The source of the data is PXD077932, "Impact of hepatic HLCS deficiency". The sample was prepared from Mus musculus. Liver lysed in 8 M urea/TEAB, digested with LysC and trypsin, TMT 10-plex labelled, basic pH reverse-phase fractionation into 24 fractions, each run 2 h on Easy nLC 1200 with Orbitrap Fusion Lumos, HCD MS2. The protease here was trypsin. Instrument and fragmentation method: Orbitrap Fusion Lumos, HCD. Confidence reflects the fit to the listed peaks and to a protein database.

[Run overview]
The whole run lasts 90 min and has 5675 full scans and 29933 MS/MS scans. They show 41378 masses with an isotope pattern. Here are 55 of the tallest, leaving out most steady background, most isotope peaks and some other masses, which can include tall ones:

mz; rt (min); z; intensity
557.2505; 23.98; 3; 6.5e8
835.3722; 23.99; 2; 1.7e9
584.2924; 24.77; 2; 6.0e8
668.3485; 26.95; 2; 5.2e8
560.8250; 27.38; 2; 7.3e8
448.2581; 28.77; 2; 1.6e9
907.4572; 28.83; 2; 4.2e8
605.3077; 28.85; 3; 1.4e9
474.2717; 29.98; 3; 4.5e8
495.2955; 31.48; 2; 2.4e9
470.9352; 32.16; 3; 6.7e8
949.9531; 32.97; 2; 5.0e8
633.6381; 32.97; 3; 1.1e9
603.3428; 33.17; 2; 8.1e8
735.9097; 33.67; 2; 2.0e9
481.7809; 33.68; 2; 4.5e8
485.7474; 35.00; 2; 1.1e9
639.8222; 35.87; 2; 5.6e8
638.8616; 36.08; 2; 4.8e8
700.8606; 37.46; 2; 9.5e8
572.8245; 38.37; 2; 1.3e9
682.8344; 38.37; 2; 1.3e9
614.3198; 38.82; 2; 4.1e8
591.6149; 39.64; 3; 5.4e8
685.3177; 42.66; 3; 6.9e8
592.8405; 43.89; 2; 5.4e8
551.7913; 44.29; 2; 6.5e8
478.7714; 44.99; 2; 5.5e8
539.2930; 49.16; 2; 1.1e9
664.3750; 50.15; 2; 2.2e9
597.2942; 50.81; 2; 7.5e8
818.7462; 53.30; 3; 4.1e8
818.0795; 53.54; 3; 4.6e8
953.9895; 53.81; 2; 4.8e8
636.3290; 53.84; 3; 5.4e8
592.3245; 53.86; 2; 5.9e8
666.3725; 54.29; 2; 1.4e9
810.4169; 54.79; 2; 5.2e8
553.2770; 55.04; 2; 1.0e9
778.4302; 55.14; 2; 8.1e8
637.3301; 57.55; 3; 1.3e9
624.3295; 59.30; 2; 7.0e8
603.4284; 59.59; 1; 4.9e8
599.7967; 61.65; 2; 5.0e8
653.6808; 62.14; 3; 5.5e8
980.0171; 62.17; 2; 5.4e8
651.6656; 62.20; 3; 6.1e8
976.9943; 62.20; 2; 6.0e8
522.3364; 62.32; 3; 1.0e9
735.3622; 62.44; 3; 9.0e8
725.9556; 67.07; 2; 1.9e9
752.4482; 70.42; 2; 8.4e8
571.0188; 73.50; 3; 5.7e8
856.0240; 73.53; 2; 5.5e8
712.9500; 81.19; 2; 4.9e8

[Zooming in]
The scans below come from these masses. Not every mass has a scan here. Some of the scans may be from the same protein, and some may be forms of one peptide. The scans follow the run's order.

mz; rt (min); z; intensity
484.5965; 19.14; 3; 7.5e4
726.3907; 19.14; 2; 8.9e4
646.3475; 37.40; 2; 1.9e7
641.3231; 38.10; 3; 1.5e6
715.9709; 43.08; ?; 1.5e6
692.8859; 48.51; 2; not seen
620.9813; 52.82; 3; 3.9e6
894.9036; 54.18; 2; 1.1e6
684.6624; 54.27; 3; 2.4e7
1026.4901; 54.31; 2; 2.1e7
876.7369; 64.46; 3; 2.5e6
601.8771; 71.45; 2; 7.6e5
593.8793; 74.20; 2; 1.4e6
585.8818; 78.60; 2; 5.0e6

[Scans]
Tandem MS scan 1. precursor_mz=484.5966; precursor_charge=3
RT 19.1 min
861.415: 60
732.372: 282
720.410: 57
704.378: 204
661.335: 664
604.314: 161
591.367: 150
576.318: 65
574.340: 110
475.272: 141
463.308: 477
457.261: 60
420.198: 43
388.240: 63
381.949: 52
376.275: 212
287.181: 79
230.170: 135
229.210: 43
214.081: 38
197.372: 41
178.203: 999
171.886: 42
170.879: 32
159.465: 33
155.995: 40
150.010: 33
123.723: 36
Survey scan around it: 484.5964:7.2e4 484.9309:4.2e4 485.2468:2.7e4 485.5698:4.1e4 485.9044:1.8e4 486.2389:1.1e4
What each peak is:
376.275 → y1+ +K(tmt)
463.308 → y2+ +S
591.367 → y3+ +Q
720.410 → y4+ +E
388.240 → b2+ +(tmt)-AS
475.272 → b3+ +S
604.314 → b4+ +E
661.335 → b5+ +G
732.372 → b6+ +A
861.415 → b7+ +E
574.340 → y3-NH3+
287.181 → y3-H2O++
457.261 → b3-H2O+
576.318 → a4+
704.378 → a6+
230.170 → intact tag
ID: (tmt)-ASSEGAEQSK(tmt)
P(correct): 99%
Runners-up: none
Protein: Bridging integrator 2 (Bin2, D3Z6Q9)

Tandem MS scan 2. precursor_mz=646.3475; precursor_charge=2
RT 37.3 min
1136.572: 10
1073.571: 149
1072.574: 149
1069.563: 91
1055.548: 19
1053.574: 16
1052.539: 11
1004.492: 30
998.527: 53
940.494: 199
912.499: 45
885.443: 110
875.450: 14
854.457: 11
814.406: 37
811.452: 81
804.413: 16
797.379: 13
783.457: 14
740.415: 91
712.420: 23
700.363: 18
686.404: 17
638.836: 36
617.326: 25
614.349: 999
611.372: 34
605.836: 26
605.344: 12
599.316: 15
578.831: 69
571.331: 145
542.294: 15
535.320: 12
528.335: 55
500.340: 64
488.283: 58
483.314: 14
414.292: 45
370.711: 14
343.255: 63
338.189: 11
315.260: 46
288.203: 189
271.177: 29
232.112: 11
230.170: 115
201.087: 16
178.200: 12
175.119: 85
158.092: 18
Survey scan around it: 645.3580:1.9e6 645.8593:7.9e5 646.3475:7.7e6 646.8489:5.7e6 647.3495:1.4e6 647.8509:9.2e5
What each peak is:
175.119 → y1+ +R
288.203 → y2+ +I
488.283 → y4+ +AE
617.326 → y5+ +E
343.255 → b1+ +(tmt)-L
414.292 → b2+ +A
528.335 → b3+ +N
804.413 → b5+ +M(ox)E
875.450 → b6+ +A
1004.492 → b7+ +E
158.092 → y1-NH3+
271.177 → y2-NH3+
599.316 → y5-H2O+
700.363 → y6-CH4SO+
814.406 → y7-CH4SO+
885.443 → y8-CH4SO+
611.372 → b4-CH4SO+
740.415 → b5-CH4SO+
811.452 → b6-CH4SO+
940.494 → b7-CH4SO+
1053.574 → b8-CH4SO+
315.260 → a1+
500.340 → a3+
614.349 → p-CH4SO++
230.170 → intact tag
ID: (tmt)-LANM(ox)EAEIR
P(correct): 99%
Runners-up: none
Protein: Mannose-binding protein A (Mbl1, P39039)

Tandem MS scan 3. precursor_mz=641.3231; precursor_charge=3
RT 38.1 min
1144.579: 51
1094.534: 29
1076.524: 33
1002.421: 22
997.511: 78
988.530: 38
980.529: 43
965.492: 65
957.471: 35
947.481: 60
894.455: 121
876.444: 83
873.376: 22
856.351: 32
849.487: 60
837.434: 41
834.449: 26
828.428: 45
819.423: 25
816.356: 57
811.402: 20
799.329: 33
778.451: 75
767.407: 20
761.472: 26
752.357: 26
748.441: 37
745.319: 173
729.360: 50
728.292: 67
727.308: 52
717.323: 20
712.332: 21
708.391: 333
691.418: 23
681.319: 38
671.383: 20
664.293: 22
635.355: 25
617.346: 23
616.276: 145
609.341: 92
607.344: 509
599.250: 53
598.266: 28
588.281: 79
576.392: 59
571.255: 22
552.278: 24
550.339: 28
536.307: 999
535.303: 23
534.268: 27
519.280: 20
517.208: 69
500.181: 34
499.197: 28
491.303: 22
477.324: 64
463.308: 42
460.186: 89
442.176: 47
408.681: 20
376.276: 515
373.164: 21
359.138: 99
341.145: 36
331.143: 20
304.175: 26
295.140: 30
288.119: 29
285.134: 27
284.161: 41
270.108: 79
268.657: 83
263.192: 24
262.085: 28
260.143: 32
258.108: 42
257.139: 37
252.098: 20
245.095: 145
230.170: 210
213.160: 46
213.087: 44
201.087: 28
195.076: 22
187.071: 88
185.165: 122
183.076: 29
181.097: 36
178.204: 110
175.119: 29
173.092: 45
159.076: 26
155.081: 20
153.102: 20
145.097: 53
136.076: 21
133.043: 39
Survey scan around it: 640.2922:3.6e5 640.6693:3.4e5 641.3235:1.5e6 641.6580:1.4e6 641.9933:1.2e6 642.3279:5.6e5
What each peak is:
376.276 → y1+ +K(tmt)
536.307 → y2+ +C(cam)
268.657 → y2++
607.344 → y3+ +A
304.175 → y3++
708.391 → y4+ +T
837.434 → y5+ +E
894.455 → y6+ +G
965.492 → y7+ +A
1094.534 → y8+ +E
213.160 → b2+ +VL
729.360 → b7+
828.428 → b8+ +V
957.471 → b9+ +E
519.280 → y2-NH3+
260.143 → y2-NH3++
819.423 → y5-H2O+
876.444 → y6-H2O+
947.481 → y7-H2O+
1076.524 → y8-H2O+
712.332 → b7-NH3+
811.402 → b8-NH3+
185.165 → a2+
145.097 → internal-TA-CO
155.081 → internal-TA-H2O
159.076 → internal-TG
173.092 → internal-TA
183.076 → internal-EA-H2O
187.071 → internal-GE
201.087 → internal-EA
245.095 → internal-PM(ox)
258.108 → internal-EAG
262.085 → internal-M(ox)N
270.108 → internal-GET-H2O
288.119 → internal-GET
359.138 → internal-PM(ox)N
460.186 → internal-PM(ox)NT
517.208 → internal-PM(ox)NTG
616.276 → internal-PM(ox)NTGV
133.043 → C(cam) immonium
230.170 → intact tag
ID: VLPM(ox)NTGVEAGETAC(cam)K(tmt)
P(correct): 95%
Runners-up: none
Protein: Ornithine aminotransferase, mitochondrial (Oat, P29758)

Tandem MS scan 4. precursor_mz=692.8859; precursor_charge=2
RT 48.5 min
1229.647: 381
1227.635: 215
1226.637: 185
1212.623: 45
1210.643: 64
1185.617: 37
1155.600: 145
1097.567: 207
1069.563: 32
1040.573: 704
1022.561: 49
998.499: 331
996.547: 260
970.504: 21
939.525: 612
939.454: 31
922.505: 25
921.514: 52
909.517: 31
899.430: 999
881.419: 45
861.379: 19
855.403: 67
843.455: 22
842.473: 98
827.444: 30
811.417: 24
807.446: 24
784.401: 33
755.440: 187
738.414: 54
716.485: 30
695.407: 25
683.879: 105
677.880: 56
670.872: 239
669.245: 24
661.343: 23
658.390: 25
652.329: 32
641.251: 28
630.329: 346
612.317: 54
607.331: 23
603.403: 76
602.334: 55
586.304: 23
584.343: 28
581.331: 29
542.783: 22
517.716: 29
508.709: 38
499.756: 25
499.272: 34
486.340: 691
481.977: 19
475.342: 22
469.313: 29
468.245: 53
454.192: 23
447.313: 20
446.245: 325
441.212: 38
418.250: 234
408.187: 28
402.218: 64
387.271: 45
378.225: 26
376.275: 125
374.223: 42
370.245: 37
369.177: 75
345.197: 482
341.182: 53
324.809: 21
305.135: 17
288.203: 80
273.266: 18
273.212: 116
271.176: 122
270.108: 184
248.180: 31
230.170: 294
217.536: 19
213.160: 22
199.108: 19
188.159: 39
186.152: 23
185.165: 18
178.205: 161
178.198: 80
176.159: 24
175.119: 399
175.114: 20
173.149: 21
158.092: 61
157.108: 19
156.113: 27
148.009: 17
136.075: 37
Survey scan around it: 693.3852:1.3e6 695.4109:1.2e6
What each peak is:
175.119 → y1+ +R
288.203 → y2+ +L
387.271 → y3+ +V
486.340 → y4+ +V
658.390 → y6+ +GD
755.440 → y7+ +P
378.225 → y7++
842.473 → y8+ +S
939.525 → y9+ +P
1040.573 → y10+ +T
345.197 → b1+ +(tmt)-D
446.245 → b2+ +T
630.329 → b4+ +PS
784.401 → b6+ +PG
899.430 → b7+ +D
998.499 → b8+ +V
1097.567 → b9+ +V
1210.643 → b10+ +L
157.108 → y1-H2O+
158.092 → y1-NH3+
271.176 → y2-NH3+
370.245 → y3-NH3+
469.313 → y4-NH3+
584.343 → y5-NH3+
738.414 → y7-NH3+
921.514 → y9-H2O+
922.505 → y9-NH3+
1022.561 → y10-H2O+
612.317 → b4-H2O+
881.419 → b7-H2O+
418.250 → a2+
602.334 → a4+
970.504 → a8+
683.879 → p-H2O++
185.165 → internal-VL-CO
199.108 → internal-TP
213.160 → internal-VL
270.108 → internal-PGD
369.177 → internal-PGDV
454.192 → internal-PSPGD
468.245 → internal-PGDVV
581.331 → internal-PGDVVL
230.170 → intact tag
ID: (tmt)-DTPSPGDVVLR
P(correct): 99%
Runners-up: none
Protein: Bridging integrator 2 (Bin2, D3Z6Q9)

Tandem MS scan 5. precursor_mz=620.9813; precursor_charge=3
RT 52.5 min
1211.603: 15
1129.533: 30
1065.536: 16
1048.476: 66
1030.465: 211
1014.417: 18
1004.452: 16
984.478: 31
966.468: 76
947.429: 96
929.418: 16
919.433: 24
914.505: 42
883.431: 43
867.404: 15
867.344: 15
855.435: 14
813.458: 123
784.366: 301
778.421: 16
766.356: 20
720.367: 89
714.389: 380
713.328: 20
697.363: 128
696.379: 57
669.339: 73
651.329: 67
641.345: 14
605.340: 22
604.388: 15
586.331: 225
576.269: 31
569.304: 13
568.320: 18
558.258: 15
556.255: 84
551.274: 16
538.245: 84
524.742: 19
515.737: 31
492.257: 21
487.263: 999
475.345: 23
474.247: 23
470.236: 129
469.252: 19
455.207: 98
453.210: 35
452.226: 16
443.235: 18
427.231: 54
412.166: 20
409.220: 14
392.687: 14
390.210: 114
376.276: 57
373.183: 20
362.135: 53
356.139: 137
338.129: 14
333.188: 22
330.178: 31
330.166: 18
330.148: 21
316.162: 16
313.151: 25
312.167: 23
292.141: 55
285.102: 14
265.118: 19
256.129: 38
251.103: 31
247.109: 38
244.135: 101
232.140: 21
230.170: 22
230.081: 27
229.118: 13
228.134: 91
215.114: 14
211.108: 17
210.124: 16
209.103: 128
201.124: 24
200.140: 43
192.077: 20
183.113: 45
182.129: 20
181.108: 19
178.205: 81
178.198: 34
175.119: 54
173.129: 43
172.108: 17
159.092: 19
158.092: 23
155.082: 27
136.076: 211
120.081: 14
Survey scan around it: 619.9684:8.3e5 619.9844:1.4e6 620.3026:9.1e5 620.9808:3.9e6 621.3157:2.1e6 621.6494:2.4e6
What each peak is:
175.119 → y1+ +R
232.140 → y2+ +G
333.188 → y3+ +T
390.210 → y4+ +G
487.263 → y5+ +P
244.135 → y5++
586.331 → y6+ +V
714.389 → y7+ +Q
813.458 → y8+ +V
914.505 → y9+ +T
209.103 → b2+ +AH
356.139 → b3+ +M(ox)
455.207 → b4+ +V
556.255 → b5+ +T
669.339 → b6+ +L
784.366 → b7+ +D
392.687 → b7++
947.429 → b8+ +Y
1048.476 → b9+ +T
524.742 → b9++
158.092 → y1-NH3+
215.114 → y2-NH3+
316.162 → y3-NH3+
373.183 → y4-NH3+
469.252 → y5-H2O+
470.236 → y5-NH3+
568.320 → y6-H2O+
569.304 → y6-NH3+
696.379 → y7-H2O+
697.363 → y7-NH3+
292.141 → b3-CH4SO+
338.129 → b3-H2O+
492.257 → b5-CH4SO+
538.245 → b5-H2O+
605.340 → b6-CH4SO+
651.329 → b6-H2O+
720.367 → b7-CH4SO+
766.356 → b7-H2O+
883.431 → b8-CH4SO+
929.418 → b8-H2O+
984.478 → b9-CH4SO+
1030.465 → b9-H2O+
515.737 → b9-H2O++
1129.533 → b10-H2O+
1211.603 → b11-CH4SO+
181.108 → a2+
641.345 → a6+
919.433 → a8+
155.082 → internal-PG
173.129 → internal-VT-CO
183.113 → internal-VT-H2O
200.140 → internal-VQ-CO
201.124 → internal-VT
228.134 → internal-VQ
229.118 → internal-LD
247.109 → internal-YT-H2O
256.129 → internal-PGT
265.118 → internal-YT
285.102 → internal-HM(ox)
313.151 → internal-PGTG
330.166 → internal-TLD
136.076 → Y immonium
ID: AHM(ox)VTLDYTVQVPGTGR
P(correct): 99%
Runners-up: none
Protein: Glycine N-methyltransferase (Gnmt, Q9QXF8)

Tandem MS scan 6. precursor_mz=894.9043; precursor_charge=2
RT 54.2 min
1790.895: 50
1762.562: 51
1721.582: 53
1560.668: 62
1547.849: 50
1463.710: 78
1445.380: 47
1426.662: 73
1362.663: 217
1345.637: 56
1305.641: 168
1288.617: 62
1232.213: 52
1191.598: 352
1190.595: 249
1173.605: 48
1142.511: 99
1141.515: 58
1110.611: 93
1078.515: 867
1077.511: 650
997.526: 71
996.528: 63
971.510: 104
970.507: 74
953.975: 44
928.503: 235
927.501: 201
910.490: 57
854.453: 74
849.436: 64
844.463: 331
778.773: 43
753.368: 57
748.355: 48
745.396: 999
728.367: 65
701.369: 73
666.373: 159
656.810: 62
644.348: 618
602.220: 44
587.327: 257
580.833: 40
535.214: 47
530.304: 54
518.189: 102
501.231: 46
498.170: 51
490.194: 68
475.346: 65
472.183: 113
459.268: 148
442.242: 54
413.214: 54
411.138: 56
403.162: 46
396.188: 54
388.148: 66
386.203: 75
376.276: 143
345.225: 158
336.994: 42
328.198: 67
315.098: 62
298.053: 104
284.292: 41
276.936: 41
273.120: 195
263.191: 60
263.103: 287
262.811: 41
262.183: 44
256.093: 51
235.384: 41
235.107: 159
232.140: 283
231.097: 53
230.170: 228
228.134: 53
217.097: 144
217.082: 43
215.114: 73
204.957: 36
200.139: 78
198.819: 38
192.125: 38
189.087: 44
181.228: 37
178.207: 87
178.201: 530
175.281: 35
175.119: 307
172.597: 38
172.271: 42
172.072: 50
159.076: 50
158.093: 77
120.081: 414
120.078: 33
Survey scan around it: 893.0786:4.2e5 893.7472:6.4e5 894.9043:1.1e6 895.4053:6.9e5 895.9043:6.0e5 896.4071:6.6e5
What each peak is: none
ID: unknown

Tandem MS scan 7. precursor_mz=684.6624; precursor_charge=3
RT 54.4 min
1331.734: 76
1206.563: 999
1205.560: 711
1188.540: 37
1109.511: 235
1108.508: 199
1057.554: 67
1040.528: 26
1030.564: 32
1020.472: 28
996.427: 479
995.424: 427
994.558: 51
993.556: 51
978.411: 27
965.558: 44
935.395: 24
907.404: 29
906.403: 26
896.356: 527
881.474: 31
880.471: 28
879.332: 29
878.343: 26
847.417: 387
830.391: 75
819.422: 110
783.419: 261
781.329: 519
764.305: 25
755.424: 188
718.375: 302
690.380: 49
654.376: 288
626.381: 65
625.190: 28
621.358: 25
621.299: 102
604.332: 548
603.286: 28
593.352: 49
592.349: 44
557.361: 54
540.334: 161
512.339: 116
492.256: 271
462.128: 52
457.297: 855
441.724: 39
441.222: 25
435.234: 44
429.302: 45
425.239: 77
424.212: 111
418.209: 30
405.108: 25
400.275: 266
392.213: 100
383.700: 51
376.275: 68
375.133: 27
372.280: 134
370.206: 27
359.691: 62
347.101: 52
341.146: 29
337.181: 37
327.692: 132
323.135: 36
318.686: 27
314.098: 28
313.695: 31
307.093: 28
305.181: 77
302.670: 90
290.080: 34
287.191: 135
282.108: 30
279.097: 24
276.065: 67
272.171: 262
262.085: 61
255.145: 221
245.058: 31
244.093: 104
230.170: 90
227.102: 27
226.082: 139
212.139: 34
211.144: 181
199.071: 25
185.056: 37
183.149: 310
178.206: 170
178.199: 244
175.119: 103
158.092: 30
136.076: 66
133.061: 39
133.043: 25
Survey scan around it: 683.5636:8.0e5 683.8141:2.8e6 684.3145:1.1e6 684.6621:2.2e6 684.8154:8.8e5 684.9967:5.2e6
What each peak is:
175.119 → y1+ +R
272.171 → y2+ +P
435.234 → y3+ +Y
492.256 → y4+ +G
621.299 → y5+ +E
781.329 → y6+ +C(cam)
896.356 → y7+ +D
995.424 → y8+ +V
1108.508 → y9+ +L
1205.560 → y10+ +P
603.286 → y10++
287.191 → b1+ +(tmt)-G
400.275 → b2+ +I
457.297 → b3+ +G
604.332 → b4+ +M(ox)
718.375 → b5+ +N
847.417 → b6+ +E
1057.554 → b8+ +PL
158.092 → y1-NH3+
255.145 → y2-NH3+
418.209 → y3-NH3+
764.305 → y6-NH3+
878.343 → y7-H2O+
879.332 → y7-NH3+
1188.540 → y10-NH3+
540.334 → b4-CH4SO+
654.376 → b5-CH4SO+
783.419 → b6-CH4SO+
830.391 → b6-NH3+
880.471 → b7-CH4SO+
993.556 → b8-CH4SO+
1040.528 → b8-NH3+
372.280 → a2+
429.302 → a3+
690.380 → a5+
819.422 → a6+
183.149 → internal-PL-CO
211.144 → internal-PL
226.082 → internal-NE-H2O
227.102 → internal-EP
244.093 → internal-NE
262.085 → internal-M(ox)N
276.065 → internal-DC(cam)
290.080 → internal-C(cam)E
323.135 → internal-NEP-H2O
341.146 → internal-NEP
347.101 → internal-C(cam)EG
375.133 → internal-VDC(cam)
405.108 → internal-DC(cam)E
425.239 → internal-PLVD
462.128 → internal-DC(cam)EG
133.043 → C(cam) immonium
136.076 → Y immonium
230.170 → intact tag
881.474 → b7-CH4SO+ 13C
994.558 → b8-CH4SO+ 13C
996.427 → y8+ 13C
1109.511 → y9+ 13C
1206.563 → y10+ 13C
ID: (tmt)-GIGM(ox)NEPLVDC(cam)EGYPR
P(correct): 99%
Runners-up: none
Protein: 26S proteasome non-ATPase regulatory subunit 9 (Psmd9, Q9CR00)

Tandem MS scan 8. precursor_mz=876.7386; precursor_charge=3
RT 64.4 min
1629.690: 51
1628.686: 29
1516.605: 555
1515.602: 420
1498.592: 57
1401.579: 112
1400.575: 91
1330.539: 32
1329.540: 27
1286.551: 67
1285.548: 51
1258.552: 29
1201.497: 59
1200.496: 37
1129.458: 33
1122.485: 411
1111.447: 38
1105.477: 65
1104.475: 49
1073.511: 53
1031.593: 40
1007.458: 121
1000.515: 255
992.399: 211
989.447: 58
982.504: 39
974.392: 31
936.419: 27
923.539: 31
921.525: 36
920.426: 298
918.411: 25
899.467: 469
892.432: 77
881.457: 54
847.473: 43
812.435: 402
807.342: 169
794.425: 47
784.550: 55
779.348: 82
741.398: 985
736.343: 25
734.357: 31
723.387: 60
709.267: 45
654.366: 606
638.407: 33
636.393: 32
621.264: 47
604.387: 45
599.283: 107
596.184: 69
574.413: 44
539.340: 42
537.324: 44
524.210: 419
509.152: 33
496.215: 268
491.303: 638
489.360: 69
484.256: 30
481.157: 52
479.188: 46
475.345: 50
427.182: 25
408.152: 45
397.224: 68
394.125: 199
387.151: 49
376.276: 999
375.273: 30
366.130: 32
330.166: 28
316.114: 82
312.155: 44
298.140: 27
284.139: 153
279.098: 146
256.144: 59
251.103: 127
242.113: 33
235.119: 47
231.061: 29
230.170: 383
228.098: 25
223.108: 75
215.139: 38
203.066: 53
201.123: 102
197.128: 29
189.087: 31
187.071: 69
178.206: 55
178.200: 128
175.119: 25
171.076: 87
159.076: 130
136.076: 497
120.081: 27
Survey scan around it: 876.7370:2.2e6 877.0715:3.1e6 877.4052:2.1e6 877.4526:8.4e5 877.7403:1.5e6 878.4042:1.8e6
What each peak is:
376.276 → y1+ +K(tmt)
491.303 → y2+ +D
654.366 → y3+ +Y
741.398 → y4+ +S
812.435 → y5+ +A
899.467 → y6+ +S
1000.515 → y7+ +T
187.071 → b2+ +DA
316.114 → b3+ +E
387.151 → b4+ +A
524.210 → b5+ +H
621.264 → b6+ +P
807.342 → b7+ +W
920.426 → b8+ +L
1007.458 → b9+ +S
1122.485 → b10+ +D
1285.548 → b11+ +Y
1400.575 → b12+ +D
1515.602 → b13+ +D
1628.686 → b14+ +L
723.387 → y4-H2O+
794.425 → y5-H2O+
881.457 → y6-H2O+
982.504 → y7-H2O+
989.447 → b9-H2O+
1104.475 → b10-H2O+
159.076 → a2+
496.215 → a5+
779.348 → a7+
892.432 → a8+
171.076 → internal-TS-H2O
189.087 → internal-TS
197.128 → internal-LT-H2O
201.123 → internal-LS
203.066 → internal-SD
215.139 → internal-LT
223.108 → internal-SY-CO
231.061 → internal-DD
235.119 → internal-HP
251.103 → internal-SY
256.144 → internal-PW-CO
279.098 → internal-DY
284.139 → internal-PW
312.155 → internal-DLT-H2O
330.166 → internal-DLT
366.130 → internal-SDY
394.125 → internal-DYD
397.224 → internal-PWL
481.157 → internal-SDYD
484.256 → internal-PWLS
509.152 → internal-DYDD
599.283 → internal-PWLSD
136.076 → Y immonium
230.170 → intact tag
1105.477 → b10-H2O+ 13C
1286.551 → b11+ 13C
1401.579 → b12+ 13C
1516.605 → b13+ 13C
1629.690 → b14+ 13C
ID: DAEAHPWLSDYDDLTSASYDK(tmt)
P(correct): 99%
Runners-up: none
Protein: Peroxisomal targeting signal 1 receptor (Pex5, O09012)

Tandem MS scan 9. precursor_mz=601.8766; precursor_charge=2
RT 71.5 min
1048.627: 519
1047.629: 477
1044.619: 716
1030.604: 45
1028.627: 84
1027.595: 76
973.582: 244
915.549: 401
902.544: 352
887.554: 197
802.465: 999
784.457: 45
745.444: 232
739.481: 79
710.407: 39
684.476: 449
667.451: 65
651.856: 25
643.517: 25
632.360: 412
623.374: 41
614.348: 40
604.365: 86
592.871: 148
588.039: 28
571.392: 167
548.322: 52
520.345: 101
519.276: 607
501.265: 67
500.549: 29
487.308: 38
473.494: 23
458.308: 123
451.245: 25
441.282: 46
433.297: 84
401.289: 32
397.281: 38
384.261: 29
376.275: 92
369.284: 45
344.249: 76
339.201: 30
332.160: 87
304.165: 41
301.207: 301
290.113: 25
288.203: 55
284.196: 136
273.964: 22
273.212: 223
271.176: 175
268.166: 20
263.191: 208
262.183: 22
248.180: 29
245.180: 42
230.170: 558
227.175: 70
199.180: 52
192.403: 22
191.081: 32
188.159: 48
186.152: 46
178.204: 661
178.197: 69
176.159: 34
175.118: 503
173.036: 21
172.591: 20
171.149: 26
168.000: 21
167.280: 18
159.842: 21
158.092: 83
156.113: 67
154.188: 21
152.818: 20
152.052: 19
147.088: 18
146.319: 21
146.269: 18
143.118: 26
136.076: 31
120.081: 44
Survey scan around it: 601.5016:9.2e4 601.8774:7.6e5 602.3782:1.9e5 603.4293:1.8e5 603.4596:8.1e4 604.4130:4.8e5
What each peak is:
175.118 → y1+ +R
288.203 → y2+ +L
401.289 → y3+ +L
458.308 → y4+ +G
571.392 → y5+ +L
684.476 → y6+ +L
902.544 → y7+ +W(diox)
301.207 → b1+ +(tmt)-A
519.276 → b2+ +W(diox)
632.360 → b3+ +L
745.444 → b4+ +L
802.465 → b5+ +G
915.549 → b6+ +L
1028.627 → b7+ +L
158.092 → y1-NH3+
271.176 → y2-NH3+
384.261 → y3-NH3+
441.282 → y4-NH3+
667.451 → y6-NH3+
501.265 → b2-H2O+
614.348 → b3-H2O+
784.457 → b5-H2O+
273.212 → a1+
604.365 → a3+
887.554 → a6+
592.871 → p-H2O++
199.180 → internal-LL-CO
227.175 → internal-LL
284.196 → internal-LLG
304.165 → internal-W(diox)L-CO
332.160 → internal-W(diox)L
397.281 → internal-LLGL
230.170 → intact tag
ID: (tmt)-AW(diox)LLGLLR
P(correct): 90%
Runners-up: none
Protein: Glycine N-methyltransferase (Gnmt, Q9QXF8)

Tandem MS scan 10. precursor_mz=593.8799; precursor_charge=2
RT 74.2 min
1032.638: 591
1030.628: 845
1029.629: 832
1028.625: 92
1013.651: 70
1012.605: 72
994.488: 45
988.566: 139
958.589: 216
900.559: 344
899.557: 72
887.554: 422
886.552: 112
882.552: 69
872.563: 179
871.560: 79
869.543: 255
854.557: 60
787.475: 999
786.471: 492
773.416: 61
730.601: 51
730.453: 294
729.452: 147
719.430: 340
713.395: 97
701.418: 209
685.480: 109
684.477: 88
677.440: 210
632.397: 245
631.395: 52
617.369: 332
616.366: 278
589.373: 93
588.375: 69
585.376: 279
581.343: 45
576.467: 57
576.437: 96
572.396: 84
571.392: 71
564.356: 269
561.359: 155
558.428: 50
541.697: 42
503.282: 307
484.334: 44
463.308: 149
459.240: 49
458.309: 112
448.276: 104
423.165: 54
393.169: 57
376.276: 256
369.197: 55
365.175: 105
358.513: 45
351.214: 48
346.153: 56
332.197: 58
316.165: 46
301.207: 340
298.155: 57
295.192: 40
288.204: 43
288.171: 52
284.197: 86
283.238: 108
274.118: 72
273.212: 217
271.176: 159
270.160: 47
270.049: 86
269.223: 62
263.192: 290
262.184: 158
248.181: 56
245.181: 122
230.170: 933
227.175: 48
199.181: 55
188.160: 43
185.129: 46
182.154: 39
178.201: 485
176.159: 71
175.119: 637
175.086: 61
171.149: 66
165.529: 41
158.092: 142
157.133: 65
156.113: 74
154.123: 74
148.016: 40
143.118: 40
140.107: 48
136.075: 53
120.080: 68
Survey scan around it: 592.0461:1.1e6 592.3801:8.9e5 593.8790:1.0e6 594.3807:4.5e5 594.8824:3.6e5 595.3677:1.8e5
Compared with scan 9, this peptide measures about 15.99 Da lighter. Recurring here: that scan's b1+, y1+, y2+, y4+, y5+ and y6+. Shifted by that mass: scan 9's b2+ to 503.282, b3+ to 616.366, b4+ to 729.452, b5+ to 786.471, b6+ to 899.557.
What each peak is:
175.119 → y1+ +R
288.204 → y2+ +L
458.309 → y4+ +GL
571.392 → y5+ +L
684.477 → y6+ +L
886.552 → y7+ +W(ox)
301.207 → b1+ +(tmt)-A
503.282 → b2+ +W(ox)
616.366 → b3+ +L
729.452 → b4+ +L
786.471 → b5+ +G
899.557 → b6+ +L
158.092 → y1-NH3+
271.176 → y2-NH3+
273.212 → a1+
588.375 → a3+
871.560 → a6+
284.197 → internal-LLG
230.170 → intact tag
ID: (tmt)-AW(ox)LLGLLR
P(correct): 90%
Runners-up: none
Protein: Glycine N-methyltransferase (Gnmt, Q9QXF8)

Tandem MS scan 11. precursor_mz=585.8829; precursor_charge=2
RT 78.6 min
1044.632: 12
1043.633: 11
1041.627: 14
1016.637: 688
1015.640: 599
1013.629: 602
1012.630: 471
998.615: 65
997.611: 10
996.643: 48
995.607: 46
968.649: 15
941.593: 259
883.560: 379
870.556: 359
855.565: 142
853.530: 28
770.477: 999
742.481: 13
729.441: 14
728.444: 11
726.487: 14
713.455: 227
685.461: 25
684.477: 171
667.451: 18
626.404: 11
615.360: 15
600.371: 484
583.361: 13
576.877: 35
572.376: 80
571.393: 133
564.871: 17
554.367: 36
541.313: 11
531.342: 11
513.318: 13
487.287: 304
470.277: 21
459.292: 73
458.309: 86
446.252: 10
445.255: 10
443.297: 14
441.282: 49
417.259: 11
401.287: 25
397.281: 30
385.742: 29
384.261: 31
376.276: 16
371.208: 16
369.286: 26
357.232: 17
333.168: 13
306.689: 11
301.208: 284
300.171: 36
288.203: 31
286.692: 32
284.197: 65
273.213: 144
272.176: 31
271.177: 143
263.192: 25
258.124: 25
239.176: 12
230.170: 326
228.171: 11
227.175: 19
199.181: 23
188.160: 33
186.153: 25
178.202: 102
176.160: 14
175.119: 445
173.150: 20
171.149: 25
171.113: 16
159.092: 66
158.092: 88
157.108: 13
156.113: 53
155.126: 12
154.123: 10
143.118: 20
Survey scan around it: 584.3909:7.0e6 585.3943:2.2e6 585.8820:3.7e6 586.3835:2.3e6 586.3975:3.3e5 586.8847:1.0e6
Against scan 10, this peptide measures about 15.99 Da lighter. The peaks in common include that scan's b1+, y1+, y2+, y4+, y5+ and y6+. Shifted by that mass: scan 10's b2+ to 487.287, b3+ to 600.371, b4+ to 713.455, b5+ to 770.477, b6+ to 883.560.
What each peak is:
175.119 → y1+ +R
288.203 → y2+ +L
401.287 → y3+ +L
458.309 → y4+ +G
571.393 → y5+ +L
684.477 → y6+ +L
870.556 → y7+ +W
301.208 → b1+ +(tmt)-A
487.287 → b2+ +W
600.371 → b3+ +L
713.455 → b4+ +L
770.477 → b5+ +G
883.560 → b6+ +L
996.643 → b7+ +L
157.108 → y1-H2O+
158.092 → y1-NH3+
271.177 → y2-NH3+
384.261 → y3-NH3+
441.282 → y4-NH3+
554.367 → y5-NH3+
667.451 → y6-NH3+
853.530 → y7-NH3+
273.213 → a1+
459.292 → a2+
572.376 → a3+
685.461 → a4+
742.481 → a5+
855.565 → a6+
968.649 → a7+
576.877 → p-H2O++
143.118 → internal-LG-CO
171.113 → internal-LG
199.181 → internal-LL-CO
227.175 → internal-LL
272.176 → internal-WL-CO
284.197 → internal-LLG
300.171 → internal-WL
397.281 → internal-LLGL
470.277 → internal-WLLG
159.092 → W immonium
230.170 → intact tag
ID: (tmt)-AWLLGLLR
P(correct): 99%
Runners-up: none
Protein: Glycine N-methyltransferase (Gnmt, Q9QXF8)

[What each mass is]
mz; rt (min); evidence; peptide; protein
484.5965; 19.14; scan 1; (tmt)-ASSEGAEQSK(tmt); Bin2
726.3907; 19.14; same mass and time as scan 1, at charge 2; (tmt)-ASSEGAEQSK(tmt); Bin2
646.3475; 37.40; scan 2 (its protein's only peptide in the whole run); (tmt)-LANM(ox)EAEIR; Mbl1 (rests on one peptide)
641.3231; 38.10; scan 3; VLPM(ox)NTGVEAGETAC(cam)K(tmt); Oat
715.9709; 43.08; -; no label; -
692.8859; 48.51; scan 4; (tmt)-DTPSPGDVVLR; Bin2
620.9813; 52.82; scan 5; AHM(ox)VTLDYTVQVPGTGR; Gnmt
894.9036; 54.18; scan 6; no label; -
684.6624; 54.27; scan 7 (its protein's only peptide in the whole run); (tmt)-GIGM(ox)NEPLVDC(cam)EGYPR; Psmd9 (rests on one peptide)
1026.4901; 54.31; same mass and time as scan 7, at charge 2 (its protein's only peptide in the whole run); (tmt)-GIGM(ox)NEPLVDC(cam)EGYPR; Psmd9 (rests on one peptide)
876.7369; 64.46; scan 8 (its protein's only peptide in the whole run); DAEAHPWLSDYDDLTSASYDK(tmt); Pex5 (rests on one peptide)
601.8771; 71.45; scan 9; (tmt)-AW(diox)LLGLLR; Gnmt
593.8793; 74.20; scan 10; (tmt)-AW(ox)LLGLLR; Gnmt
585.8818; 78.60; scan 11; (tmt)-AWLLGLLR; Gnmt

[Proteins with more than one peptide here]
- Scans 1 and 4: 2 peptides of Bridging integrator 2 (Bin2, D3Z6Q9). These scans cover residues 377-387 and 390-399 of its 489 residues.
- Scans 5, 9, 10 and 11: 2 peptides of Glycine N-methyltransferase (Gnmt, Q9QXF8). These scans cover residues 47-54 and 214-230 of its 293 residues.